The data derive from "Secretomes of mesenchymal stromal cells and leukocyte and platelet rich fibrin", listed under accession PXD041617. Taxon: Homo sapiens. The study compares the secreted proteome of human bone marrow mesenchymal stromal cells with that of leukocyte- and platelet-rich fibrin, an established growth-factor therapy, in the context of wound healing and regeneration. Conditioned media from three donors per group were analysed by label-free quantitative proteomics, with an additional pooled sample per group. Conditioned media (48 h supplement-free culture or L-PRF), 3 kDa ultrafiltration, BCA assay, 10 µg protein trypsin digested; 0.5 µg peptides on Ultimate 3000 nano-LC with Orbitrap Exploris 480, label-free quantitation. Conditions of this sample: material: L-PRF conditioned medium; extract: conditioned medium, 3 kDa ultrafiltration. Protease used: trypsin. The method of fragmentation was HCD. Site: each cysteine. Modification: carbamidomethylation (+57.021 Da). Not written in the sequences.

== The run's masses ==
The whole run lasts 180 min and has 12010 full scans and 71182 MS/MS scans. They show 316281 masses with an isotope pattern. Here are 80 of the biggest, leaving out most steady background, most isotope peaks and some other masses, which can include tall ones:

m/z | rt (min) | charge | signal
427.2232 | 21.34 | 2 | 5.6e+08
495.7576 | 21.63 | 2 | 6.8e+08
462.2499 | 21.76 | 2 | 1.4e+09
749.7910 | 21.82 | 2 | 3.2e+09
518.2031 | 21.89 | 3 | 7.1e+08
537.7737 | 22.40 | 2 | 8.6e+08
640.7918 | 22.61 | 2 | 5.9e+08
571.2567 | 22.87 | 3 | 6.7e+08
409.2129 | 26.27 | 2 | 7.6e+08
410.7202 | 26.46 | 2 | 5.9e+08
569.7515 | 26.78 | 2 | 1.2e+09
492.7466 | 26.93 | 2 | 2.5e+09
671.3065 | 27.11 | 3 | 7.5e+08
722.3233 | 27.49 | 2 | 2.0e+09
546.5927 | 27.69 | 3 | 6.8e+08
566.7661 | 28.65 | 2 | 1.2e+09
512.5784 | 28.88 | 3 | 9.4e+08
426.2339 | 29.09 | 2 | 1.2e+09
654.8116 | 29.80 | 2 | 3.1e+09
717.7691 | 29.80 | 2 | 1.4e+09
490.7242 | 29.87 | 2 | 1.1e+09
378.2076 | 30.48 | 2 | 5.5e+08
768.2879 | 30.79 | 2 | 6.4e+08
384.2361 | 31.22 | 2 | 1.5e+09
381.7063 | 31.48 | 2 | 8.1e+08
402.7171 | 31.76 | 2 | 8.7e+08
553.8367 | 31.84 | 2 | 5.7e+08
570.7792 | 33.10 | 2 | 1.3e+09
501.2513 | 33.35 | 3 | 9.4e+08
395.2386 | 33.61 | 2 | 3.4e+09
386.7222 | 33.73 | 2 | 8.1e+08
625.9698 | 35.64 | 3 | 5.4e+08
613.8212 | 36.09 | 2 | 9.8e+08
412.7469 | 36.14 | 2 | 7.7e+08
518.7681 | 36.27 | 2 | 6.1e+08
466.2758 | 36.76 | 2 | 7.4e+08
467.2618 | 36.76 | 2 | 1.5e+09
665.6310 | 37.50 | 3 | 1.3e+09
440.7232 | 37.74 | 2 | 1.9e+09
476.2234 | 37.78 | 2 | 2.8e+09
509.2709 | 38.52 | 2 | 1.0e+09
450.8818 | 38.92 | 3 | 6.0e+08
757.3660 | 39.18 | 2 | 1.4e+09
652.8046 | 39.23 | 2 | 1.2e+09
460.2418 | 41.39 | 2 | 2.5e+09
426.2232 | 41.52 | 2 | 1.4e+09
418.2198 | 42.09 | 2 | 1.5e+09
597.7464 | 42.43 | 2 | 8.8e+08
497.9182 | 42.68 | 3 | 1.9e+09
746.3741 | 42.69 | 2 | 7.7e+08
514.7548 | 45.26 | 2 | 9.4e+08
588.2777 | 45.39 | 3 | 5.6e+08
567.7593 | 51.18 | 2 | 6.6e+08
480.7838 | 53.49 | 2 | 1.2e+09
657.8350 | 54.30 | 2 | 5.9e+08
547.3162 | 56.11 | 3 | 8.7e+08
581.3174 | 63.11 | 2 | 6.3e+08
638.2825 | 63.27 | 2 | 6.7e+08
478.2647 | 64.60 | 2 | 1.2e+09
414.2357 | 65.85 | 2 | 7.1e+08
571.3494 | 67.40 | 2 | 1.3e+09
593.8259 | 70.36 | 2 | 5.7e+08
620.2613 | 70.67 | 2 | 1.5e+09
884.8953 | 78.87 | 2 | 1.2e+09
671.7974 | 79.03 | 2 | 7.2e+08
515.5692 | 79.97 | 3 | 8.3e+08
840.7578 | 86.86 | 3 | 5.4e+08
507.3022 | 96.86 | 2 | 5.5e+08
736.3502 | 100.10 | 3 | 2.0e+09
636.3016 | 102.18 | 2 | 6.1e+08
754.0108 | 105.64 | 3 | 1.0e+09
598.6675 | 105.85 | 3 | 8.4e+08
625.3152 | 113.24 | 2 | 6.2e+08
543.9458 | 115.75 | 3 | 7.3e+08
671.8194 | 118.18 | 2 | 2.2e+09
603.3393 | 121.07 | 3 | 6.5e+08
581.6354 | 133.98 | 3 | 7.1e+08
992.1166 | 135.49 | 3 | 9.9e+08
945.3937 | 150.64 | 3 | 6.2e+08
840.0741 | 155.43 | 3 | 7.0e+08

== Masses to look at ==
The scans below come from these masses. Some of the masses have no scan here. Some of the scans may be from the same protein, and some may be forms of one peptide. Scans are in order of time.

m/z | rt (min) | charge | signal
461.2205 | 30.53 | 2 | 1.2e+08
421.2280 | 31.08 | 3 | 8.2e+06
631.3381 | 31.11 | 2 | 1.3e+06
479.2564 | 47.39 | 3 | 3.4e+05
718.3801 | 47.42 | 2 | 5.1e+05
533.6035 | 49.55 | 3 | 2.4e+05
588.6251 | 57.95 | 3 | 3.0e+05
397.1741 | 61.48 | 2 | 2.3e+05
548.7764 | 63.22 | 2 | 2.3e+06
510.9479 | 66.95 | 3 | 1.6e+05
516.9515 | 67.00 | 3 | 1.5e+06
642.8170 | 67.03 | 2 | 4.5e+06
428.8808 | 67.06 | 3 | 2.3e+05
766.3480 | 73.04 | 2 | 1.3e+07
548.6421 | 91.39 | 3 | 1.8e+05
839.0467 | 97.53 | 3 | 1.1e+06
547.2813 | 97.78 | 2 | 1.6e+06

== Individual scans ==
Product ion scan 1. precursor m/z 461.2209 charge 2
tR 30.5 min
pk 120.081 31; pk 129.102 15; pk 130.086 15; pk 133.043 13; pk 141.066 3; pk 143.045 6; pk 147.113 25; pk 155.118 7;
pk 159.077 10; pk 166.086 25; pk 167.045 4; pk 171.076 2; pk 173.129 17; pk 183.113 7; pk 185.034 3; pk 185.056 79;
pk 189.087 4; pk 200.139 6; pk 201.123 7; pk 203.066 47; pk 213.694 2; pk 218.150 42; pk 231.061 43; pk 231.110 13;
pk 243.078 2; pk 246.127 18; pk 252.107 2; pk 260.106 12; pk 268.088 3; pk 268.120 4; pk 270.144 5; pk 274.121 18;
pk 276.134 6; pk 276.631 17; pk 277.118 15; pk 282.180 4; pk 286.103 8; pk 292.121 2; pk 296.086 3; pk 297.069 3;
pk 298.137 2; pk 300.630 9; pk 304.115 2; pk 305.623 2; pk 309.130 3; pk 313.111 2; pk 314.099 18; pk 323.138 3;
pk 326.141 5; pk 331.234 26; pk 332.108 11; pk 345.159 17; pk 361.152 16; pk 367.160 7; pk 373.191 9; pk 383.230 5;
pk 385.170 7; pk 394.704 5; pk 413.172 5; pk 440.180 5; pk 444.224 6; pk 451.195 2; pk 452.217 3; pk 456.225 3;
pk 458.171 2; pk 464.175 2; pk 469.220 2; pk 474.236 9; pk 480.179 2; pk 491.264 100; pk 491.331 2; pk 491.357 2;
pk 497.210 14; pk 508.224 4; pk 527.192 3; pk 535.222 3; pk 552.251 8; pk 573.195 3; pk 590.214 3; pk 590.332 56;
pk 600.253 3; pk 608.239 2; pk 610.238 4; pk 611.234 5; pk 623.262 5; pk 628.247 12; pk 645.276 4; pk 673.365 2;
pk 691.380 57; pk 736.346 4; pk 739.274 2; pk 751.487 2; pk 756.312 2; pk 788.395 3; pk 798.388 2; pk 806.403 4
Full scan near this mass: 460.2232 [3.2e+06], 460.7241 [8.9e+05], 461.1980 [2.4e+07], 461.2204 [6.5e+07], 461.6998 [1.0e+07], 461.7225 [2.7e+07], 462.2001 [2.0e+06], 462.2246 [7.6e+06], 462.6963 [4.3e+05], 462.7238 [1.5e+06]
Candidate peptides:
- DDTVCLAK (confidence 99%)
Peak labels:
129.10 → y1-18
130.09 → y1-17
133.04 → imm C(cam)
147.11 → y1
200.14 → y2-18
201.12 → y2-17
203.07 → a2
218.15 → y2
231.06 → b2
246.13 → internal-CL-28
260.11 → internal-VC
274.12 → internal-CL
304.12 → a3
314.10 → b3-18
331.23 → y3
332.11 → b3
345.16 → internal-CLA
361.15 → internal-TVC
373.19 → internal-VCL
394.70 → y7-18(2+)
444.22 → internal-VCLA
452.22 → p-18(2+)
474.24 → y4-17
491.26 → y4
573.20 → b5-18
590.33 → y5
673.37 → y6-18
691.38 → y6
788.40 → y7-18
806.40 → y7

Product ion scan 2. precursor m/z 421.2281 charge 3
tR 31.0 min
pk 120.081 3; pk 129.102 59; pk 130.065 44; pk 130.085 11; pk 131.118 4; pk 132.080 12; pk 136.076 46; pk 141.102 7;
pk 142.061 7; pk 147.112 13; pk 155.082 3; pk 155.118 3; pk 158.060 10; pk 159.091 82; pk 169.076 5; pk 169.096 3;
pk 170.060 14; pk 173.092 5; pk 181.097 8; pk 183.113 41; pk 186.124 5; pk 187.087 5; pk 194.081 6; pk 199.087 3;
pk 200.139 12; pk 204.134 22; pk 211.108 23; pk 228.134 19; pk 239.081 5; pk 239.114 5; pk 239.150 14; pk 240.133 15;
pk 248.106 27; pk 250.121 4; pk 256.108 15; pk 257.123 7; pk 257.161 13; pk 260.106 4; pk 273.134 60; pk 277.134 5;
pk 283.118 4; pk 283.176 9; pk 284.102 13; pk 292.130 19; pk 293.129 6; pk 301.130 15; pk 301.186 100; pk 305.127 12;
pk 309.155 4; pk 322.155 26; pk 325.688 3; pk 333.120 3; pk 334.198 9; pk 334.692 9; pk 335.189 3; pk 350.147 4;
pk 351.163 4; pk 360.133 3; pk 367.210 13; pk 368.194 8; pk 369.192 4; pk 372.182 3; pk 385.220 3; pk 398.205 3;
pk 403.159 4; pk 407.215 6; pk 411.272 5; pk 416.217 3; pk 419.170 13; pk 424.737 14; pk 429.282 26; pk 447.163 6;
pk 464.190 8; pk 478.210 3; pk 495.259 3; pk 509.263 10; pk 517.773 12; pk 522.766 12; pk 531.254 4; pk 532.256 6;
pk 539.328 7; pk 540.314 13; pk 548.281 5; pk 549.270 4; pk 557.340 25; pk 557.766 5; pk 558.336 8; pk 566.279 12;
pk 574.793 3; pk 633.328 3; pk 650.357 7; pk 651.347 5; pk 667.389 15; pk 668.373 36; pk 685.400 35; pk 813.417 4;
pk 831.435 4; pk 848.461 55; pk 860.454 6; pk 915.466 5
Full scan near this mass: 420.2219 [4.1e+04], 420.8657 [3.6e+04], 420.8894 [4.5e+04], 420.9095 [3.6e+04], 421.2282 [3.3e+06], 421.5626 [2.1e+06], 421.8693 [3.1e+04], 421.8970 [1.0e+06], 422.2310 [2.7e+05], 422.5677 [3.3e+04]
Candidate peptides:
- LNWYQQKPGK (confidence 99%)
Peak labels:
129.10 → y1-18
130.09 → y1-17
136.08 → imm Y
147.11 → y1
155.08 → internal-PG
159.09 → imm W
186.12 → y2-18
200.14 → a2
204.13 → y2
211.11 → b2-17
228.13 → b2
257.12 → internal-QQ
257.16 → internal-QK
273.13 → internal-NW-28
283.18 → y3-18
292.13 → internal-YQ
301.13 → internal-NW
301.19 → y3
322.16 → internal-WY-28
334.69 → y6-17(2+)
350.15 → internal-WY
385.22 → internal-QQK
411.27 → y4-18
416.22 → y7-17(2+)
424.74 → y7(2+)
429.28 → y4
464.19 → internal-NWY
478.21 → internal-WYQ
509.26 → y8-17(2+)
517.77 → y8(2+)
540.31 → y5-17
548.28 → internal-YQQK
557.34 → y5
566.28 → y9-17(2+)
574.79 → y9(2+)
668.37 → y6-17
685.40 → y6
831.44 → y7-17
848.46 → y7

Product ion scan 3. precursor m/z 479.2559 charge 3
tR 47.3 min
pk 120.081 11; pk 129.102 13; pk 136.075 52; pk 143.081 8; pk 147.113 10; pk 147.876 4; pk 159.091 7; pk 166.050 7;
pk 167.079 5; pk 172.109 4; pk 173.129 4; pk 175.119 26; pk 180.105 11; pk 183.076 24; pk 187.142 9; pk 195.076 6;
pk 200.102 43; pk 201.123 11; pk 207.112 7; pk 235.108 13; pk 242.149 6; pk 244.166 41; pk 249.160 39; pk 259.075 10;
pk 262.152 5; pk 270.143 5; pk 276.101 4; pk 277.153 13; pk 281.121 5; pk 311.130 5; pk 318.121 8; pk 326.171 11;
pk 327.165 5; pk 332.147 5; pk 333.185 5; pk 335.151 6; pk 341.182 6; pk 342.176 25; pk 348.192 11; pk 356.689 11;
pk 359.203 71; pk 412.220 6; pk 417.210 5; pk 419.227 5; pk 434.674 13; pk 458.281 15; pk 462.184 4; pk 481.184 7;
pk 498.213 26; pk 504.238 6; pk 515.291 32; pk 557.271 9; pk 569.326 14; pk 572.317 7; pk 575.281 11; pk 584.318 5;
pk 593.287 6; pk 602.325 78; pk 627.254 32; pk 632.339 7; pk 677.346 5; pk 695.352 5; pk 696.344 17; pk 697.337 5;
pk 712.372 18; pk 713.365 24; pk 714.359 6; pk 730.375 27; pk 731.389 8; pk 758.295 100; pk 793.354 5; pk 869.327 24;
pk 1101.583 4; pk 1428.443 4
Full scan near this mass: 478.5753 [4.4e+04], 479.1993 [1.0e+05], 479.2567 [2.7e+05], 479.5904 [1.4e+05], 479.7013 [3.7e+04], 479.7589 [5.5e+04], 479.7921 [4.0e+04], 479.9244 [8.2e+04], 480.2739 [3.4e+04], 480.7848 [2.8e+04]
Candidate peptides:
- IYAASSLQSGVPSR (confidence 99%)
Peak labels:
136.08 → imm Y
143.08 → internal-AA
173.13 → internal-SL-28
175.12 → y1
180.11 → y3(2+)
201.12 → internal-SL
207.11 → internal-YA-28
235.11 → internal-YA
242.15 → internal-LQ
249.16 → a2
262.15 → y2
277.15 → b2
341.18 → internal-SGVP
342.18 → y3-17
348.19 → b3
356.69 → y7-18(2+)
359.20 → y3
419.23 → b4
458.28 → y4
515.29 → y5
575.28 → b6-18
584.32 → y6-18
593.29 → b6
602.33 → y6
712.37 → y7-18
713.37 → y7-17
730.38 → y7

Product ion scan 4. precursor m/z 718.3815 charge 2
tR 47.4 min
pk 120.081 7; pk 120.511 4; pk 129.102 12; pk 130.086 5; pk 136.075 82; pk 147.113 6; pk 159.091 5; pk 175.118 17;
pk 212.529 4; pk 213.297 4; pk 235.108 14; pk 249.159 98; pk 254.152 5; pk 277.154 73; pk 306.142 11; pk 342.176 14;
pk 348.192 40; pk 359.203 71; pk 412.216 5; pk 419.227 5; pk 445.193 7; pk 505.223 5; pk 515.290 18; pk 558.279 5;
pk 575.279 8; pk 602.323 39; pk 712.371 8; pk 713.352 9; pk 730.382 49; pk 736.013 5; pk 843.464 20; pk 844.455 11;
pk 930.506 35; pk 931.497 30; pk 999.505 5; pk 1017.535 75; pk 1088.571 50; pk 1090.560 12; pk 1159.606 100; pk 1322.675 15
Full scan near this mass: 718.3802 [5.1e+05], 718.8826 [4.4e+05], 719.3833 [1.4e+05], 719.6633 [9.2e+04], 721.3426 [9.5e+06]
The same neutral mass as scan 3, in a different charge state and at about the same time. The peaks in common include that scan's b2, b3, b4, y1, y3, y5, y6 and y7.
Candidate peptides:
- IYAASSLQSGVPSR (confidence 99%)
Peak labels:
136.08 → imm Y
175.12 → y1
235.11 → internal-YA
249.16 → a2
277.15 → b2
306.14 → internal-YAA
342.18 → y3-17
348.19 → b3
359.20 → y3
419.23 → b4
515.29 → y5
575.28 → b6-18
602.32 → y6
712.37 → y7-18
713.35 → y7-17
730.38 → y7
843.46 → y8
930.51 → y9
999.51 → y10-18
1017.54 → y10
1088.57 → y11
1159.61 → y12
1322.68 → y13

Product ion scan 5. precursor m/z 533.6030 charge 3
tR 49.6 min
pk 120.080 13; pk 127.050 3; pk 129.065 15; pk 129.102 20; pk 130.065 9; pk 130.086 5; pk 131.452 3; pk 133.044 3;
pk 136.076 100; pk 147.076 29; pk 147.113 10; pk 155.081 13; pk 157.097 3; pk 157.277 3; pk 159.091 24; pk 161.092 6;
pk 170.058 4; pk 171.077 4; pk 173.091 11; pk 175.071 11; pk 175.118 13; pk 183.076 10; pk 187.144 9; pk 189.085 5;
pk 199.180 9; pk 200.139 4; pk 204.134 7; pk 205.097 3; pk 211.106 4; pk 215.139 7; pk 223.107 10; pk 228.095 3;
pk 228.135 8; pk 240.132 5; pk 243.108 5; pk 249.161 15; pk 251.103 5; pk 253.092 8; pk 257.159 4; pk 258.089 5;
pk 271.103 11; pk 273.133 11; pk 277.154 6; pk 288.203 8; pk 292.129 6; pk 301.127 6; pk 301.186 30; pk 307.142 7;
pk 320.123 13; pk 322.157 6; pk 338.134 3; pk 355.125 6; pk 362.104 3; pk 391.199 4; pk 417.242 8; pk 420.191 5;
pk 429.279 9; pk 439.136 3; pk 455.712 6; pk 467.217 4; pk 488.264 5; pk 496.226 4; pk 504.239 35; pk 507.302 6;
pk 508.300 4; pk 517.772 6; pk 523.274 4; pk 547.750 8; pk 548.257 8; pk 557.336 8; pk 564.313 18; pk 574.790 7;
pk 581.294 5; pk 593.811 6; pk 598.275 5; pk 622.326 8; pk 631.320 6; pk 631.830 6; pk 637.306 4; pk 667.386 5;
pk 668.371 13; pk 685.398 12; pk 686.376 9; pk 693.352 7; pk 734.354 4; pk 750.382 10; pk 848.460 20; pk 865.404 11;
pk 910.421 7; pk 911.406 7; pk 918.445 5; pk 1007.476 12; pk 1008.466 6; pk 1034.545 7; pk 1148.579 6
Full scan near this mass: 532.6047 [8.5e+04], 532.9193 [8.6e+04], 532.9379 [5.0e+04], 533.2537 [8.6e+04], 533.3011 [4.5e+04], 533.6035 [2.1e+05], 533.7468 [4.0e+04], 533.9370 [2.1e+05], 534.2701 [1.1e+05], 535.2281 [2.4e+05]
Relative to scan 2, the neutral mass is about 337.12 Da heavier. Recurring here: scan 2's y2, y3, y4, y5, y6, y7, y8(2+) and y9(2+).
Candidate peptides:
- SSYLNWYQQKPGK (confidence 99%)
Peak labels:
129.10 → y1-18
130.09 → y1-17
136.08 → imm Y
147.08 → a2
147.11 → y1
159.09 → imm W
175.07 → b2
204.13 → y2
301.19 → y3
320.12 → b3-18
338.13 → b3
391.20 → internal-YLN
429.28 → y4
517.77 → y8(2+)
557.34 → y5
574.79 → y9(2+)
668.37 → y6-17
685.40 → y6
848.46 → y7
1034.55 → y8
1148.58 → y9

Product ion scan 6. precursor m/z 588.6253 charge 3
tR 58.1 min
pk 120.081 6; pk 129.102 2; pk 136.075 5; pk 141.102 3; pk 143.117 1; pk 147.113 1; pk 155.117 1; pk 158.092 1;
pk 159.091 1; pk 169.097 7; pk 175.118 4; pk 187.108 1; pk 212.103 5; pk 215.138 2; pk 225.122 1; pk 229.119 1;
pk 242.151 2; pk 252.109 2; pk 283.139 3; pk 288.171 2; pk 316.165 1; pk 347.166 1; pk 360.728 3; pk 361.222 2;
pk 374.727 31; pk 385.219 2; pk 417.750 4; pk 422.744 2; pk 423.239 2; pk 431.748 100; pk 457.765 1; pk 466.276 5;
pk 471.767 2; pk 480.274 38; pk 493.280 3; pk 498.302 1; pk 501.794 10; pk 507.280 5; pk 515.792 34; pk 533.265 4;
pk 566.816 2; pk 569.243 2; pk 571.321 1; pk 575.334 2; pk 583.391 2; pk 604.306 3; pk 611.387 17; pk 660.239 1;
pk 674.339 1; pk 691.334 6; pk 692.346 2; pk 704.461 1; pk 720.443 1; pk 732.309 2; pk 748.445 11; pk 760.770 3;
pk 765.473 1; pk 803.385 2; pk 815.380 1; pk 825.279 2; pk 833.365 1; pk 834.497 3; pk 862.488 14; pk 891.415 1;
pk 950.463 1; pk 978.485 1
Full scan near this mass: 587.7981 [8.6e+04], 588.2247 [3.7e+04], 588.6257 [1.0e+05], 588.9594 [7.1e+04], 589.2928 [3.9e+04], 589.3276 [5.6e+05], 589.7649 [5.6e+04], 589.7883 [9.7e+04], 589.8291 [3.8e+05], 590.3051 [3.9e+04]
Candidate peptides:
- IQMTQSPSSLSASVGDR (confidence 85%)
- something else (confidence 15%)
Peak labels:
158.09 → y1-17
175.12 → y1
225.12 → b2-17
242.15 → b2
347.17 → y3
533.27 → y5
604.31 → y6
691.33 → y7
978.49 → y10

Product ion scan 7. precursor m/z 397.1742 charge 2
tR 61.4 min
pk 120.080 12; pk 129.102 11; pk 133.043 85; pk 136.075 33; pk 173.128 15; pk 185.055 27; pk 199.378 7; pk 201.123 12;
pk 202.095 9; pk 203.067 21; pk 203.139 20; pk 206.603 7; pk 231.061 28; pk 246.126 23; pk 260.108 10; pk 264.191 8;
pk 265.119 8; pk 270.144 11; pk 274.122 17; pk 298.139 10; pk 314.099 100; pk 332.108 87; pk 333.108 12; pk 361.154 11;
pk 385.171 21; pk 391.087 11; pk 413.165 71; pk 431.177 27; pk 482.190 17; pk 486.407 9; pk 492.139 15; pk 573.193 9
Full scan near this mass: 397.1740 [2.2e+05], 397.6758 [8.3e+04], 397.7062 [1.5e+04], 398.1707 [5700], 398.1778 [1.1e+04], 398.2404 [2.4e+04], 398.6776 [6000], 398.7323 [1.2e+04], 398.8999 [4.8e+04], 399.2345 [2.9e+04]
Against scan 1, the neutral mass is about 128.09 Da lighter. Shared peaks include that scan's b2 and b3. Moved by the same mass: that scan's y3 to 203.14 (y2 here).
Candidate peptides:
- DDTVCLA (confidence 95%)
Peak labels:
133.04 → imm C(cam)
173.13 → internal-TV-28
201.12 → internal-TV
203.07 → a2
203.14 → y2
231.06 → b2
246.13 → internal-CL-28
260.11 → internal-VC
274.12 → internal-CL
314.10 → b3-18
332.11 → b3
361.15 → internal-TVC
413.17 → b4-18
431.18 → b4
573.19 → b5-18

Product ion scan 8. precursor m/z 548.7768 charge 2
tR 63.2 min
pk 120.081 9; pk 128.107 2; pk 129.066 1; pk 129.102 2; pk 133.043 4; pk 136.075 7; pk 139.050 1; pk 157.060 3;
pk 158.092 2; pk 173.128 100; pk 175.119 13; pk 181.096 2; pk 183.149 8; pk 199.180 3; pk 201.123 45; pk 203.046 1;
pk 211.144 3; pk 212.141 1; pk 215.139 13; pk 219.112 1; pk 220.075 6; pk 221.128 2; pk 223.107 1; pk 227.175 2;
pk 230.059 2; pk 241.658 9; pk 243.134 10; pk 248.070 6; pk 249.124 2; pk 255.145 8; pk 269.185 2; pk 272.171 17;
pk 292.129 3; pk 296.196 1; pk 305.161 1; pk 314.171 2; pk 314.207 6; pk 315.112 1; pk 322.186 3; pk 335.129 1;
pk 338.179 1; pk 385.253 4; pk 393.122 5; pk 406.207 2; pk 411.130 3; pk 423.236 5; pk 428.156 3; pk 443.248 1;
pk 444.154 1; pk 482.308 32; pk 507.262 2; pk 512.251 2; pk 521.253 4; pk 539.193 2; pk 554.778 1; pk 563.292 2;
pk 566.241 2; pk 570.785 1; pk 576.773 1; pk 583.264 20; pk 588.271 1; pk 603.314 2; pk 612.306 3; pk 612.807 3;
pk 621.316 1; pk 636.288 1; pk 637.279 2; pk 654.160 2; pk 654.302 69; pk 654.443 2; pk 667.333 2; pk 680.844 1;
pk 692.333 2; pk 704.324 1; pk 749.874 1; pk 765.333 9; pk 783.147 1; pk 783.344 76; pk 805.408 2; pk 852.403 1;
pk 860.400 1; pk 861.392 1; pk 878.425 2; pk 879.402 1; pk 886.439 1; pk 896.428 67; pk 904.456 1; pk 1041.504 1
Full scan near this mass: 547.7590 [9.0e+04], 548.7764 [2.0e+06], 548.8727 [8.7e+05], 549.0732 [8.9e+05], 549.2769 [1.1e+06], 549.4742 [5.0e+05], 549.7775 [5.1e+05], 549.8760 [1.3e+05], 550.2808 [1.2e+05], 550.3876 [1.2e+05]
Candidate peptides:
- SLLEACTFR (confidence 99%)
Peak labels:
120.08 → imm F
133.04 → imm C(cam)
158.09 → y1-17
173.13 → a2
175.12 → y1
199.18 → internal-LL-28
201.12 → b2
215.14 → internal-LE-28
221.13 → internal-TF-28
227.18 → internal-LL
243.13 → internal-LE
249.12 → internal-TF
296.20 → b3-18
305.16 → y2-17
314.17 → internal-LEA
314.21 → b3
322.19 → y2
406.21 → y3-17
423.24 → y3
443.25 → b4
566.24 → y4-17
583.26 → y4
636.29 → y5-18
637.28 → y5-17
654.30 → y5
765.33 → y6-18
783.34 → y6
878.43 → y7-18
879.40 → y7-17
896.43 → y7

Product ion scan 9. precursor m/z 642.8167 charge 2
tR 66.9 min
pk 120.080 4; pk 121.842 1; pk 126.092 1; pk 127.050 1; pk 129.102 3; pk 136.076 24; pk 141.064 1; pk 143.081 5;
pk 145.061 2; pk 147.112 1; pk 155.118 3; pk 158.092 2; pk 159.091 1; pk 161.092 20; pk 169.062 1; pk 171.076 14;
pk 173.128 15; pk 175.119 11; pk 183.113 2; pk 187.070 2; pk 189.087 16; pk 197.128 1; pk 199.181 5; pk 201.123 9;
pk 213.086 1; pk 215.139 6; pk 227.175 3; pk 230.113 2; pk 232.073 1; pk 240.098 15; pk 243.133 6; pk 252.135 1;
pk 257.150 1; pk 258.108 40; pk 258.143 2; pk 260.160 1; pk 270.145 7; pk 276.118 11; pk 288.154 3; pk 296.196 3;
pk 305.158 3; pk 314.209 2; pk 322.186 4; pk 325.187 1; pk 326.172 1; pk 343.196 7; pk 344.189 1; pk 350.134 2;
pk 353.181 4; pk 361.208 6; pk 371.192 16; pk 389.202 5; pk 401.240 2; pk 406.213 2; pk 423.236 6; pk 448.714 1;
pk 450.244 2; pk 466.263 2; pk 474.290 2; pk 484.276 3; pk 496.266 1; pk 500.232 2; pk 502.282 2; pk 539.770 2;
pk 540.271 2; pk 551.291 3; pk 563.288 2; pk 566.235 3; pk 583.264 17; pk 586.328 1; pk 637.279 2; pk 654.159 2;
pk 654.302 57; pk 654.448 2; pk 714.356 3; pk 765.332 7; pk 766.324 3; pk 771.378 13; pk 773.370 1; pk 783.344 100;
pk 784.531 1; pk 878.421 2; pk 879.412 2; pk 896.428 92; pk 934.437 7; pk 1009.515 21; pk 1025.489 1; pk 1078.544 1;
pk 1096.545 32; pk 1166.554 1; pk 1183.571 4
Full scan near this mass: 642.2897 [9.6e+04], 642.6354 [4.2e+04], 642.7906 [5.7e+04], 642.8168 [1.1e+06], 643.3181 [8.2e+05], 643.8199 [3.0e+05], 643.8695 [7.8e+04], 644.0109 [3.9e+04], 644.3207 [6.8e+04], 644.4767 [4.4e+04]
Compared with scan 8, the neutral mass is about 188.08 Da heavier. Recurring here: scan 8's y1, y2, y3, y4, y5, y6 and y7. Shifted by that mass: scan 8's b2 to 389.20 (b4 here), b3 to 502.28 (b5 here).
Candidate peptides:
- TSSLLEACTFR (confidence 99%)
Peak labels:
120.08 → imm F
158.09 → y1-17
161.09 → a2
171.08 → b2-18
173.13 → internal-SL-28
175.12 → y1
183.11 → internal-SL-18
189.09 → b2
199.18 → internal-LL-28
201.12 → internal-SL
215.14 → internal-LE-28
227.18 → internal-LL
232.07 → internal-AC
243.13 → internal-LE
258.11 → b3-18
270.15 → internal-SSL-18
276.12 → b3
288.15 → internal-SSL
296.20 → internal-SLL-18
305.16 → y2-17
314.21 → internal-SLL
322.19 → y2
361.21 → a4
371.19 → b4-18
389.20 → b4
401.24 → internal-SSLL
423.24 → y3
448.71 → y7(2+)
474.29 → a5
484.28 → b5-18
502.28 → b5
539.77 → y9-18(2+)
540.27 → y9-18(2+) M+1
566.24 → y4-17
583.26 → y4
637.28 → y5-17
654.30 → y5
765.33 → y6-18
766.32 → y6-17
783.34 → y6
878.42 → y7-18
896.43 → y7
1009.52 → y8
1096.55 → y9
1166.55 → y10-17
1183.57 → y10

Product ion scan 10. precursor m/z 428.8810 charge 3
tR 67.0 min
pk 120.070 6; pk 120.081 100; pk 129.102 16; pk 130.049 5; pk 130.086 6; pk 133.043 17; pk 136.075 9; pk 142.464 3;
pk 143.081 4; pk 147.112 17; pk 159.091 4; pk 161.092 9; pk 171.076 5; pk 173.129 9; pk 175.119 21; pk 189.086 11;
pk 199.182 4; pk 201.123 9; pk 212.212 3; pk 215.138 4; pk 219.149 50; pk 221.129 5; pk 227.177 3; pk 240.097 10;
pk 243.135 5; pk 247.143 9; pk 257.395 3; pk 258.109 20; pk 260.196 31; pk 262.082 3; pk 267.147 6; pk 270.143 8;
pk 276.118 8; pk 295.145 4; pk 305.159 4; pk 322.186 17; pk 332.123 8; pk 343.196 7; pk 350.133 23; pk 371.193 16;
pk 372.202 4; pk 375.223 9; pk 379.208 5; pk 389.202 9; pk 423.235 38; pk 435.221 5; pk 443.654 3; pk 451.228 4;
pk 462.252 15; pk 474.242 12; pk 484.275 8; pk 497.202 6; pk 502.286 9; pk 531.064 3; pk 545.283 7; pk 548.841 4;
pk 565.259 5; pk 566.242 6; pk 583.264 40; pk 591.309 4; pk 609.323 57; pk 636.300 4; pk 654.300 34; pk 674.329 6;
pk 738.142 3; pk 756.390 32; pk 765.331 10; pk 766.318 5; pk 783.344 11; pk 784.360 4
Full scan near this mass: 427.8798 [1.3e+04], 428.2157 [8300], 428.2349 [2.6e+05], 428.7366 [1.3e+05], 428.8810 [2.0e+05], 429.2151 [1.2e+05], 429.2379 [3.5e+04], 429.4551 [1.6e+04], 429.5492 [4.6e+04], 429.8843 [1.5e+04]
The same neutral mass as scan 9, at another charge and at about the same time. Shared peaks include scan 9's b4, b5, y1, y2, y3, y4, y5 and y6.
Candidate peptides:
- TSSLLEACTFR (confidence 99%)
Peak labels:
120.08 → imm F
133.04 → imm C(cam)
161.09 → a2
171.08 → b2-18
173.13 → internal-SL-28
175.12 → y1
189.09 → b2
199.18 → internal-LL-28
201.12 → internal-SL
215.14 → internal-LE-28
227.18 → internal-LL
243.14 → internal-LE
258.11 → b3-18
276.12 → b3
305.16 → y2-17
322.19 → y2
371.19 → b4-18
389.20 → b4
423.24 → y3
484.28 → b5-18
502.29 → b5
565.26 → y4-18
566.24 → y4-17
583.26 → y4
654.30 → y5
765.33 → y6-18
766.32 → y6-17
783.34 → y6

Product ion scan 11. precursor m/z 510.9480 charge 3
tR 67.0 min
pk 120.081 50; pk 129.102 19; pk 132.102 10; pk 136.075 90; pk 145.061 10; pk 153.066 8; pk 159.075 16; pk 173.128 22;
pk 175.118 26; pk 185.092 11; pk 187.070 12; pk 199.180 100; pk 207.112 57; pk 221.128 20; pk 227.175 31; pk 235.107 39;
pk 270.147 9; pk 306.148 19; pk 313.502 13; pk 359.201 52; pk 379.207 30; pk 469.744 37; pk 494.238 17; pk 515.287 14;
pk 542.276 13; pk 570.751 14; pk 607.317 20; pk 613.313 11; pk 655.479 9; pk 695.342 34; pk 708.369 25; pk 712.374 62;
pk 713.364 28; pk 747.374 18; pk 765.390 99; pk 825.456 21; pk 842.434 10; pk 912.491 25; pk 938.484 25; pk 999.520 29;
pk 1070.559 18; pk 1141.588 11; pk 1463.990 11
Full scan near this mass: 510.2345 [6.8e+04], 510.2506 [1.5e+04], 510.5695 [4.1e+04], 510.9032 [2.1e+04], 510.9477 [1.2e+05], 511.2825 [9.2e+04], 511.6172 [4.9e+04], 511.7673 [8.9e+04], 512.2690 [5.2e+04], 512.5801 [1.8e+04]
Compared with scan 4, this peptide measures about 95.07 Da heavier. The peaks in common include that scan's y1, y3 and y5. Moved by the same mass: scan 4's y7 to 825.46 (y8 here).
Candidate peptides:
- LIYAASSLQS(-h2o)GVPSR (confidence 85%)
- something else (confidence 15%)
Peak labels:
136.08 → imm Y
159.08 → internal-AS
175.12 → y1
185.09 → internal-PS
199.18 → a2
207.11 → internal-YA-28
221.13 → y4-17(2+)
227.18 → b2
235.11 → internal-YA
359.20 → y3
515.29 → y5
695.34 → y7-17
712.37 → y7
825.46 → y8
912.49 → y9
999.52 → y10
1070.56 → y11
1141.59 → y12

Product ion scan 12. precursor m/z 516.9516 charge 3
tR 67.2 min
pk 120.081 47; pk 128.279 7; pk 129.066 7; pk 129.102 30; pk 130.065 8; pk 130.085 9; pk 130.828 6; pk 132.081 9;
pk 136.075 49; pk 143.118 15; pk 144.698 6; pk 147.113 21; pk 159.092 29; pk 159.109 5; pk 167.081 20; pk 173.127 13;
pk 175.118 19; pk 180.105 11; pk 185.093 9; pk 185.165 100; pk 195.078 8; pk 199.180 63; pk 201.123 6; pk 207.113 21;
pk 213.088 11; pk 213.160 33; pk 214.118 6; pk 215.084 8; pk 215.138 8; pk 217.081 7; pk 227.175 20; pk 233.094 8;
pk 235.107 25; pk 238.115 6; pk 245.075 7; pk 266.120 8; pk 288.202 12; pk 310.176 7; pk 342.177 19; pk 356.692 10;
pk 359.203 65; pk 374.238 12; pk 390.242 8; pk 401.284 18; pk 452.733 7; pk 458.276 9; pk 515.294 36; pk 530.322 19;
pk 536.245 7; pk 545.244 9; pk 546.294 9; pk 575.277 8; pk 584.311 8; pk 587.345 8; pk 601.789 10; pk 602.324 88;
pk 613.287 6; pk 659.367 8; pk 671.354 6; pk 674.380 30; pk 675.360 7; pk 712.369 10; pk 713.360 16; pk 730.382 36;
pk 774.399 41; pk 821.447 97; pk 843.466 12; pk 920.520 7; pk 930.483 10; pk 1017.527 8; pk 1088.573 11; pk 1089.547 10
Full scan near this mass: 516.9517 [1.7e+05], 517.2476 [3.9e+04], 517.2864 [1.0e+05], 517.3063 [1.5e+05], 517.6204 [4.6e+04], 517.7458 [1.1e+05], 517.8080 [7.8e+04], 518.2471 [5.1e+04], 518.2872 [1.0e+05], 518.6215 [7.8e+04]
Relative to scan 11, this peptide measures about 18.01 Da heavier. Shared peaks include that scan's b2, y1, y3 and y5. Shifted by that mass: that scan's y7 to 730.38, y8 to 843.47, y10 to 1017.53, y11 to 1088.57.
Candidate peptides:
- LIYAASSLQSGVPSR (confidence 99%)
Peak labels:
136.08 → imm Y
175.12 → y1
180.11 → y3(2+)
199.18 → a2
227.18 → b2
342.18 → y3-17
356.69 → y7-18(2+)
359.20 → y3
390.24 → b3
458.28 → y4
515.29 → y5
584.31 → y6-18
602.32 → y6
712.37 → y7-18
713.36 → y7-17
730.38 → y7
843.47 → y8
1017.53 → y10
1088.57 → y11

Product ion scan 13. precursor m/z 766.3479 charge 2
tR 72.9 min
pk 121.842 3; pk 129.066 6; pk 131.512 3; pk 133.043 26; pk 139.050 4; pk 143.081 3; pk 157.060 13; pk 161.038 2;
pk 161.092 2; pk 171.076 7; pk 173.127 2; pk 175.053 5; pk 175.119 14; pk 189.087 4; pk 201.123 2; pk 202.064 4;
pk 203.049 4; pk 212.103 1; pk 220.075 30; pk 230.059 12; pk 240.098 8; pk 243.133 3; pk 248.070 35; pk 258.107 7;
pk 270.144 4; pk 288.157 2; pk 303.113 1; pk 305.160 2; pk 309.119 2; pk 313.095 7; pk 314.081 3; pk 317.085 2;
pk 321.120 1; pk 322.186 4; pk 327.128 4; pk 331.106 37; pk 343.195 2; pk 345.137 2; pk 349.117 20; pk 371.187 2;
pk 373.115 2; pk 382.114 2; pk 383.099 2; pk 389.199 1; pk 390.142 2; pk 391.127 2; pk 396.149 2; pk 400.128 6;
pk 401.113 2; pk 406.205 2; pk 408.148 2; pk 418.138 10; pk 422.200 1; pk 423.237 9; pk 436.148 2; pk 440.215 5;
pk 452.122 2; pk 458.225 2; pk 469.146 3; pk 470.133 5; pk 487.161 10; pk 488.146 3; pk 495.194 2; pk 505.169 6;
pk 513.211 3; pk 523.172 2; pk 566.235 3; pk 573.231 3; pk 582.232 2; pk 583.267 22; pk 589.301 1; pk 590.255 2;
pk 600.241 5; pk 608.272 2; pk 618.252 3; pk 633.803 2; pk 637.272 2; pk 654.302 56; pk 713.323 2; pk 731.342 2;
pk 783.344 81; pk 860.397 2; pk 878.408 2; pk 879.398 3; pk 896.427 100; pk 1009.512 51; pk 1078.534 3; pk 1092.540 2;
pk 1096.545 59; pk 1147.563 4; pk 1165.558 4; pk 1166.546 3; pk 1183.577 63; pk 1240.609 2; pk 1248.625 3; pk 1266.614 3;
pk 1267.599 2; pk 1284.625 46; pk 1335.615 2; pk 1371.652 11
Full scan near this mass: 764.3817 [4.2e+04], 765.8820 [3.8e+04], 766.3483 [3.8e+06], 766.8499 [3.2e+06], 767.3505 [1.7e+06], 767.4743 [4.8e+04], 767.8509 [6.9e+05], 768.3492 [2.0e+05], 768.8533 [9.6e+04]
Against scan 10, this peptide measures about 247.06 Da heavier. Shared peaks include that scan's y1, y2, y3, y4, y5 and y6. Moved by the same mass: scan 10's b2 to 436.15 (b4 here).
Candidate peptides:
- CSTSSLLEACTFR (confidence 99%)
Peak labels:
133.04 → a1
161.09 → internal-ST-28
171.08 → internal-ST-18
173.13 → internal-SL-28
175.12 → y1
189.09 → internal-ST
201.12 → internal-SL
220.08 → a2
230.06 → b2-18
243.13 → internal-LE
248.07 → b2
270.14 → internal-SSL-18
288.16 → internal-SSL
305.16 → y2-17
321.12 → a3
322.19 → y2
331.11 → b3-18
349.12 → b3
389.20 → internal-TSSL
406.21 → y3-17
418.14 → b4-18
423.24 → y3
436.15 → b4
505.17 → b5-18
566.24 → y4-17
583.27 → y4
618.25 → b6-18
637.27 → y5-17
654.30 → y5
731.34 → b7-18
783.34 → y6
879.40 → y7-17
896.43 → y7
1009.51 → y8
1078.53 → y9-18
1096.55 → y9
1165.56 → y10-18
1166.55 → y10-17
1183.58 → y10
1266.61 → y11-18
1267.60 → y11-17
1284.63 → y11
1371.65 → y12

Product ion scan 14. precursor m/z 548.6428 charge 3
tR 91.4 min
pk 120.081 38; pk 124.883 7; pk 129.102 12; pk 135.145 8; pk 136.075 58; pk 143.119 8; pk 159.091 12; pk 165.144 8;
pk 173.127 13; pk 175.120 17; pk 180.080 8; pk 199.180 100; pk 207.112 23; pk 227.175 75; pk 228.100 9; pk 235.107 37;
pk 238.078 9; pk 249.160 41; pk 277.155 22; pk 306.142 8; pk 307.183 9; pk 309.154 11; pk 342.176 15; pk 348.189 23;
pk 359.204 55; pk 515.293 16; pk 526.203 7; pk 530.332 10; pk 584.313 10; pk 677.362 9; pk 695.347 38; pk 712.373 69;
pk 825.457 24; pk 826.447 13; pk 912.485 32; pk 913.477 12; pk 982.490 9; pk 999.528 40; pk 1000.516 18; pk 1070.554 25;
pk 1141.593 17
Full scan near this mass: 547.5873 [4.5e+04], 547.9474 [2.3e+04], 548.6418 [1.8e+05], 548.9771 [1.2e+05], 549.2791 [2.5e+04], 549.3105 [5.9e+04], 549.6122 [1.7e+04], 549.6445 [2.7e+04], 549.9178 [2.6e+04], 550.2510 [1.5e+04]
Relative to scan 11, the neutral mass is about 113.08 Da heavier. Shared peaks include that scan's y3, y5, y7, y8, y9, y10, y11 and y12.
Candidate peptides:
- LLIYAASSLQS(-h2o)GVPSR (confidence 90%)
Peak labels:
136.08 → imm Y
175.12 → y1
199.18 → a2
207.11 → internal-YA-28
227.18 → b2
235.11 → internal-YA
249.16 → internal-IY-28
277.16 → internal-IY
306.14 → internal-YAA
342.18 → y3-17
348.19 → internal-IYA
359.20 → y3
515.29 → y5
584.31 → y6
695.35 → y7-17
712.37 → y7
825.46 → y8
912.49 → y9
982.49 → y10-17
999.53 → y10
1070.55 → y11
1141.59 → y12

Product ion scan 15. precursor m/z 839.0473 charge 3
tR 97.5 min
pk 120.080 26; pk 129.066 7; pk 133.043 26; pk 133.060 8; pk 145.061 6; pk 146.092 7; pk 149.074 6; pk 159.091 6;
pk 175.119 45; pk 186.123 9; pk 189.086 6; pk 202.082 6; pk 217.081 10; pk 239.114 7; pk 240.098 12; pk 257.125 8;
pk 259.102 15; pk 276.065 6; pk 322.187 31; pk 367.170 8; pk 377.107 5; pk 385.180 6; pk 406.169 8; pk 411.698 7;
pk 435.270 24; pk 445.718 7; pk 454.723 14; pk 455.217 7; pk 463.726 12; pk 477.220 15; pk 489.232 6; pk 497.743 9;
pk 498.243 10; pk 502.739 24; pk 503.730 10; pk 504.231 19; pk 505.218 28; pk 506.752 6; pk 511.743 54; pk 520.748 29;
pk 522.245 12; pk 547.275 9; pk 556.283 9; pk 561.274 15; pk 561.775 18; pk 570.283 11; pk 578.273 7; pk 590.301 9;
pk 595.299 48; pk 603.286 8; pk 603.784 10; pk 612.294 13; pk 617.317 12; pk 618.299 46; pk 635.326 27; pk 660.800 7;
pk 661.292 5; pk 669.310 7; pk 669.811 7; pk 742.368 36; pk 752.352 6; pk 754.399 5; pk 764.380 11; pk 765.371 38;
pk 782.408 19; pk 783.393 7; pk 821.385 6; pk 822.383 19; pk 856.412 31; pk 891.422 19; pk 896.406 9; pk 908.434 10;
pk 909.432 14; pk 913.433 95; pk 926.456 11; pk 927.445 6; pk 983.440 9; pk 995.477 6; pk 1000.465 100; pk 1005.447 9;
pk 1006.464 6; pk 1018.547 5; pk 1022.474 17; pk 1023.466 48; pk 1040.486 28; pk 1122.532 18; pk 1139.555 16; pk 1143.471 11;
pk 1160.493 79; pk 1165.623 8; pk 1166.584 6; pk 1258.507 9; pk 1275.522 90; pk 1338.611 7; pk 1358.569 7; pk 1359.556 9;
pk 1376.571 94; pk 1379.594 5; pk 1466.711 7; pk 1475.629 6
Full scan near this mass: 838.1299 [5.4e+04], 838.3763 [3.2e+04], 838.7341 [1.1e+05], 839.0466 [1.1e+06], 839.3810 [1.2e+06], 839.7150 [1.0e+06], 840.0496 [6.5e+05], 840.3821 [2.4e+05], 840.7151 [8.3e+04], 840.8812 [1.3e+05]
Candidate peptides:
- QQQHLFGSNVTDCSGNFCLFR (confidence 99%)
Peak labels:
120.08 → imm F
133.04 → imm C(cam)
145.06 → internal-GS
175.12 → y1
189.09 → internal-TD-28
202.08 → internal-SN
217.08 → internal-TD
239.11 → b2-18
240.10 → b2-17
257.13 → b2
259.10 → internal-GSN
276.07 → internal-DC
322.19 → y2
367.17 → b3-18
385.18 → b3
406.17 → internal-FGSN
411.70 → b7-17(2+)
435.27 → y3
454.72 → b8-18(2+)
455.22 → b8-17(2+)
463.73 → b8(2+)
504.23 → b4-18
505.22 → b4-17
511.74 → b9-18(2+)
520.75 → b9(2+)
522.25 → b4
561.27 → b10-18(2+)
561.78 → b10-17(2+)
570.28 → b10(2+)
578.27 → y4-17
595.30 → y4
612.29 → b11-17(2+)
617.32 → b5-18
618.30 → b5-17
635.33 → b5
669.31 → b12-18(2+)
669.81 → b12-17(2+)
742.37 → y5
764.38 → b6-18
765.37 → b6-17
822.38 → b7-17
856.41 → y6
896.41 → y7-17
908.43 → b8-18
913.43 → y7
983.44 → y8-17
1000.47 → y8
1022.47 → b9-18
1023.47 → b9-17
1040.49 → b9
1122.53 → b10-17
1139.56 → b10
1143.47 → y9-17
1160.49 → y9
1258.51 → y10-17
1275.52 → y10
1338.61 → b12-17
1358.57 → y11-18
1359.56 → y11-17
1376.57 → y11
1475.63 → y12

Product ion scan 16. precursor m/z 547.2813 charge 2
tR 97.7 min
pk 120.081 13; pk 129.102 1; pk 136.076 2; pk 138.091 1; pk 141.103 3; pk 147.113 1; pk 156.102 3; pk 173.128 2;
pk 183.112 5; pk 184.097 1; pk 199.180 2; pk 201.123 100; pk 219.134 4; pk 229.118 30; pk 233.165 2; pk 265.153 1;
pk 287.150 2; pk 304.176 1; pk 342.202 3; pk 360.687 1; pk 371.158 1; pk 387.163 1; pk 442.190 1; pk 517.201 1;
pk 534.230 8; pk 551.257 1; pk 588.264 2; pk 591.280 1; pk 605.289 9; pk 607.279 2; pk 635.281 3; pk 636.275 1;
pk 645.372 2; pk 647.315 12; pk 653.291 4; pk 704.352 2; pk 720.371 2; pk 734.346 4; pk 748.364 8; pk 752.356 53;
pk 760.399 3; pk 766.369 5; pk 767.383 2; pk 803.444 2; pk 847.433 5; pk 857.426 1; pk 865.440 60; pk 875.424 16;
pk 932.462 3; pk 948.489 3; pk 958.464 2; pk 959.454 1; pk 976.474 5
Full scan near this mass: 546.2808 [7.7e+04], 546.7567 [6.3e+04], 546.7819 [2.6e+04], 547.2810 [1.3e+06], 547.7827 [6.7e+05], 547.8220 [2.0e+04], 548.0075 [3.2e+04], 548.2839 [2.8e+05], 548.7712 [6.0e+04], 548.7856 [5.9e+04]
Candidate peptides:
- DLLFRDDTV (confidence 99%)
Peak labels:
120.08 → imm F
201.12 → a2
219.13 → y2
229.12 → b2
304.18 → internal-FR
342.20 → b3
387.16 → internal-RDD
534.23 → internal-FRDD
588.26 → y5-17
605.29 → y5
645.37 → b5
734.35 → y6-18
752.36 → y6
760.40 → b6
847.43 → y7-18
865.44 → y7
875.42 → b7
958.46 → b8-18
959.45 → b8-17
976.47 → b8

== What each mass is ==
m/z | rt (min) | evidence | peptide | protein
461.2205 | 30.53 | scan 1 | DDTVCLAK | TF
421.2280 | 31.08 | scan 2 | LNWYQQKPGK | IGKV1-39 (or a close relative)
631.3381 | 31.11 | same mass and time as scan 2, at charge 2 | LNWYQQKPGK | IGKV1-39 (or a close relative)
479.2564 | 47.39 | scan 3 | IYAASSLQSGVPSR | IGKV1-39 (or a close relative)
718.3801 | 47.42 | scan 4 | IYAASSLQSGVPSR | IGKV1-39 (or a close relative)
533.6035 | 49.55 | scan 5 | SSYLNWYQQKPGK | IGKV1-39
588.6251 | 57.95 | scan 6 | IQMTQSPSSLSASVGDR | IGKV1-39 (or a close relative)
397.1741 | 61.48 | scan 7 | DDTVCLA | TF
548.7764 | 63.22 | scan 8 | SLLEACTFR | TF
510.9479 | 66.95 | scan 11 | LIYAASSLQS(-h2o)GVPSR | IGKV1-39 (or a close relative)
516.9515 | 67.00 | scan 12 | LIYAASSLQSGVPSR | IGKV1-39 (or a close relative)
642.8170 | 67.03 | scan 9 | TSSLLEACTFR | TF
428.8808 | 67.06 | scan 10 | TSSLLEACTFR | TF
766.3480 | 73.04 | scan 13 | CSTSSLLEACTFR | TF
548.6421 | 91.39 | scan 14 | LLIYAASSLQS(-h2o)GVPSR | IGKV1-39 (or a close relative)
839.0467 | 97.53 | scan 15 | QQQHLFGSNVTDCSGNFCLFR | TF
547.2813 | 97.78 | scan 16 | DLLFRDDTV | TF

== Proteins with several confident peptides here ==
- Scans 1, 7, 8, 9, 10, 13, 15 and 16: 7 peptides of Serotransferrin (TF, P02787). These scans cover residues 622-642, 647-659 and 684-696 of its 698 residues.
- Scans 2, 3, 4, 5, 6, 11, 12 and 14: 6 peptides of Immunoglobulin kappa variable 1-39 (IGKV1-39, P01597). These scans cover residues 24-40, 52-64 and 68-83 of its 117 residues. 5 of the peptides could also come from a close relative.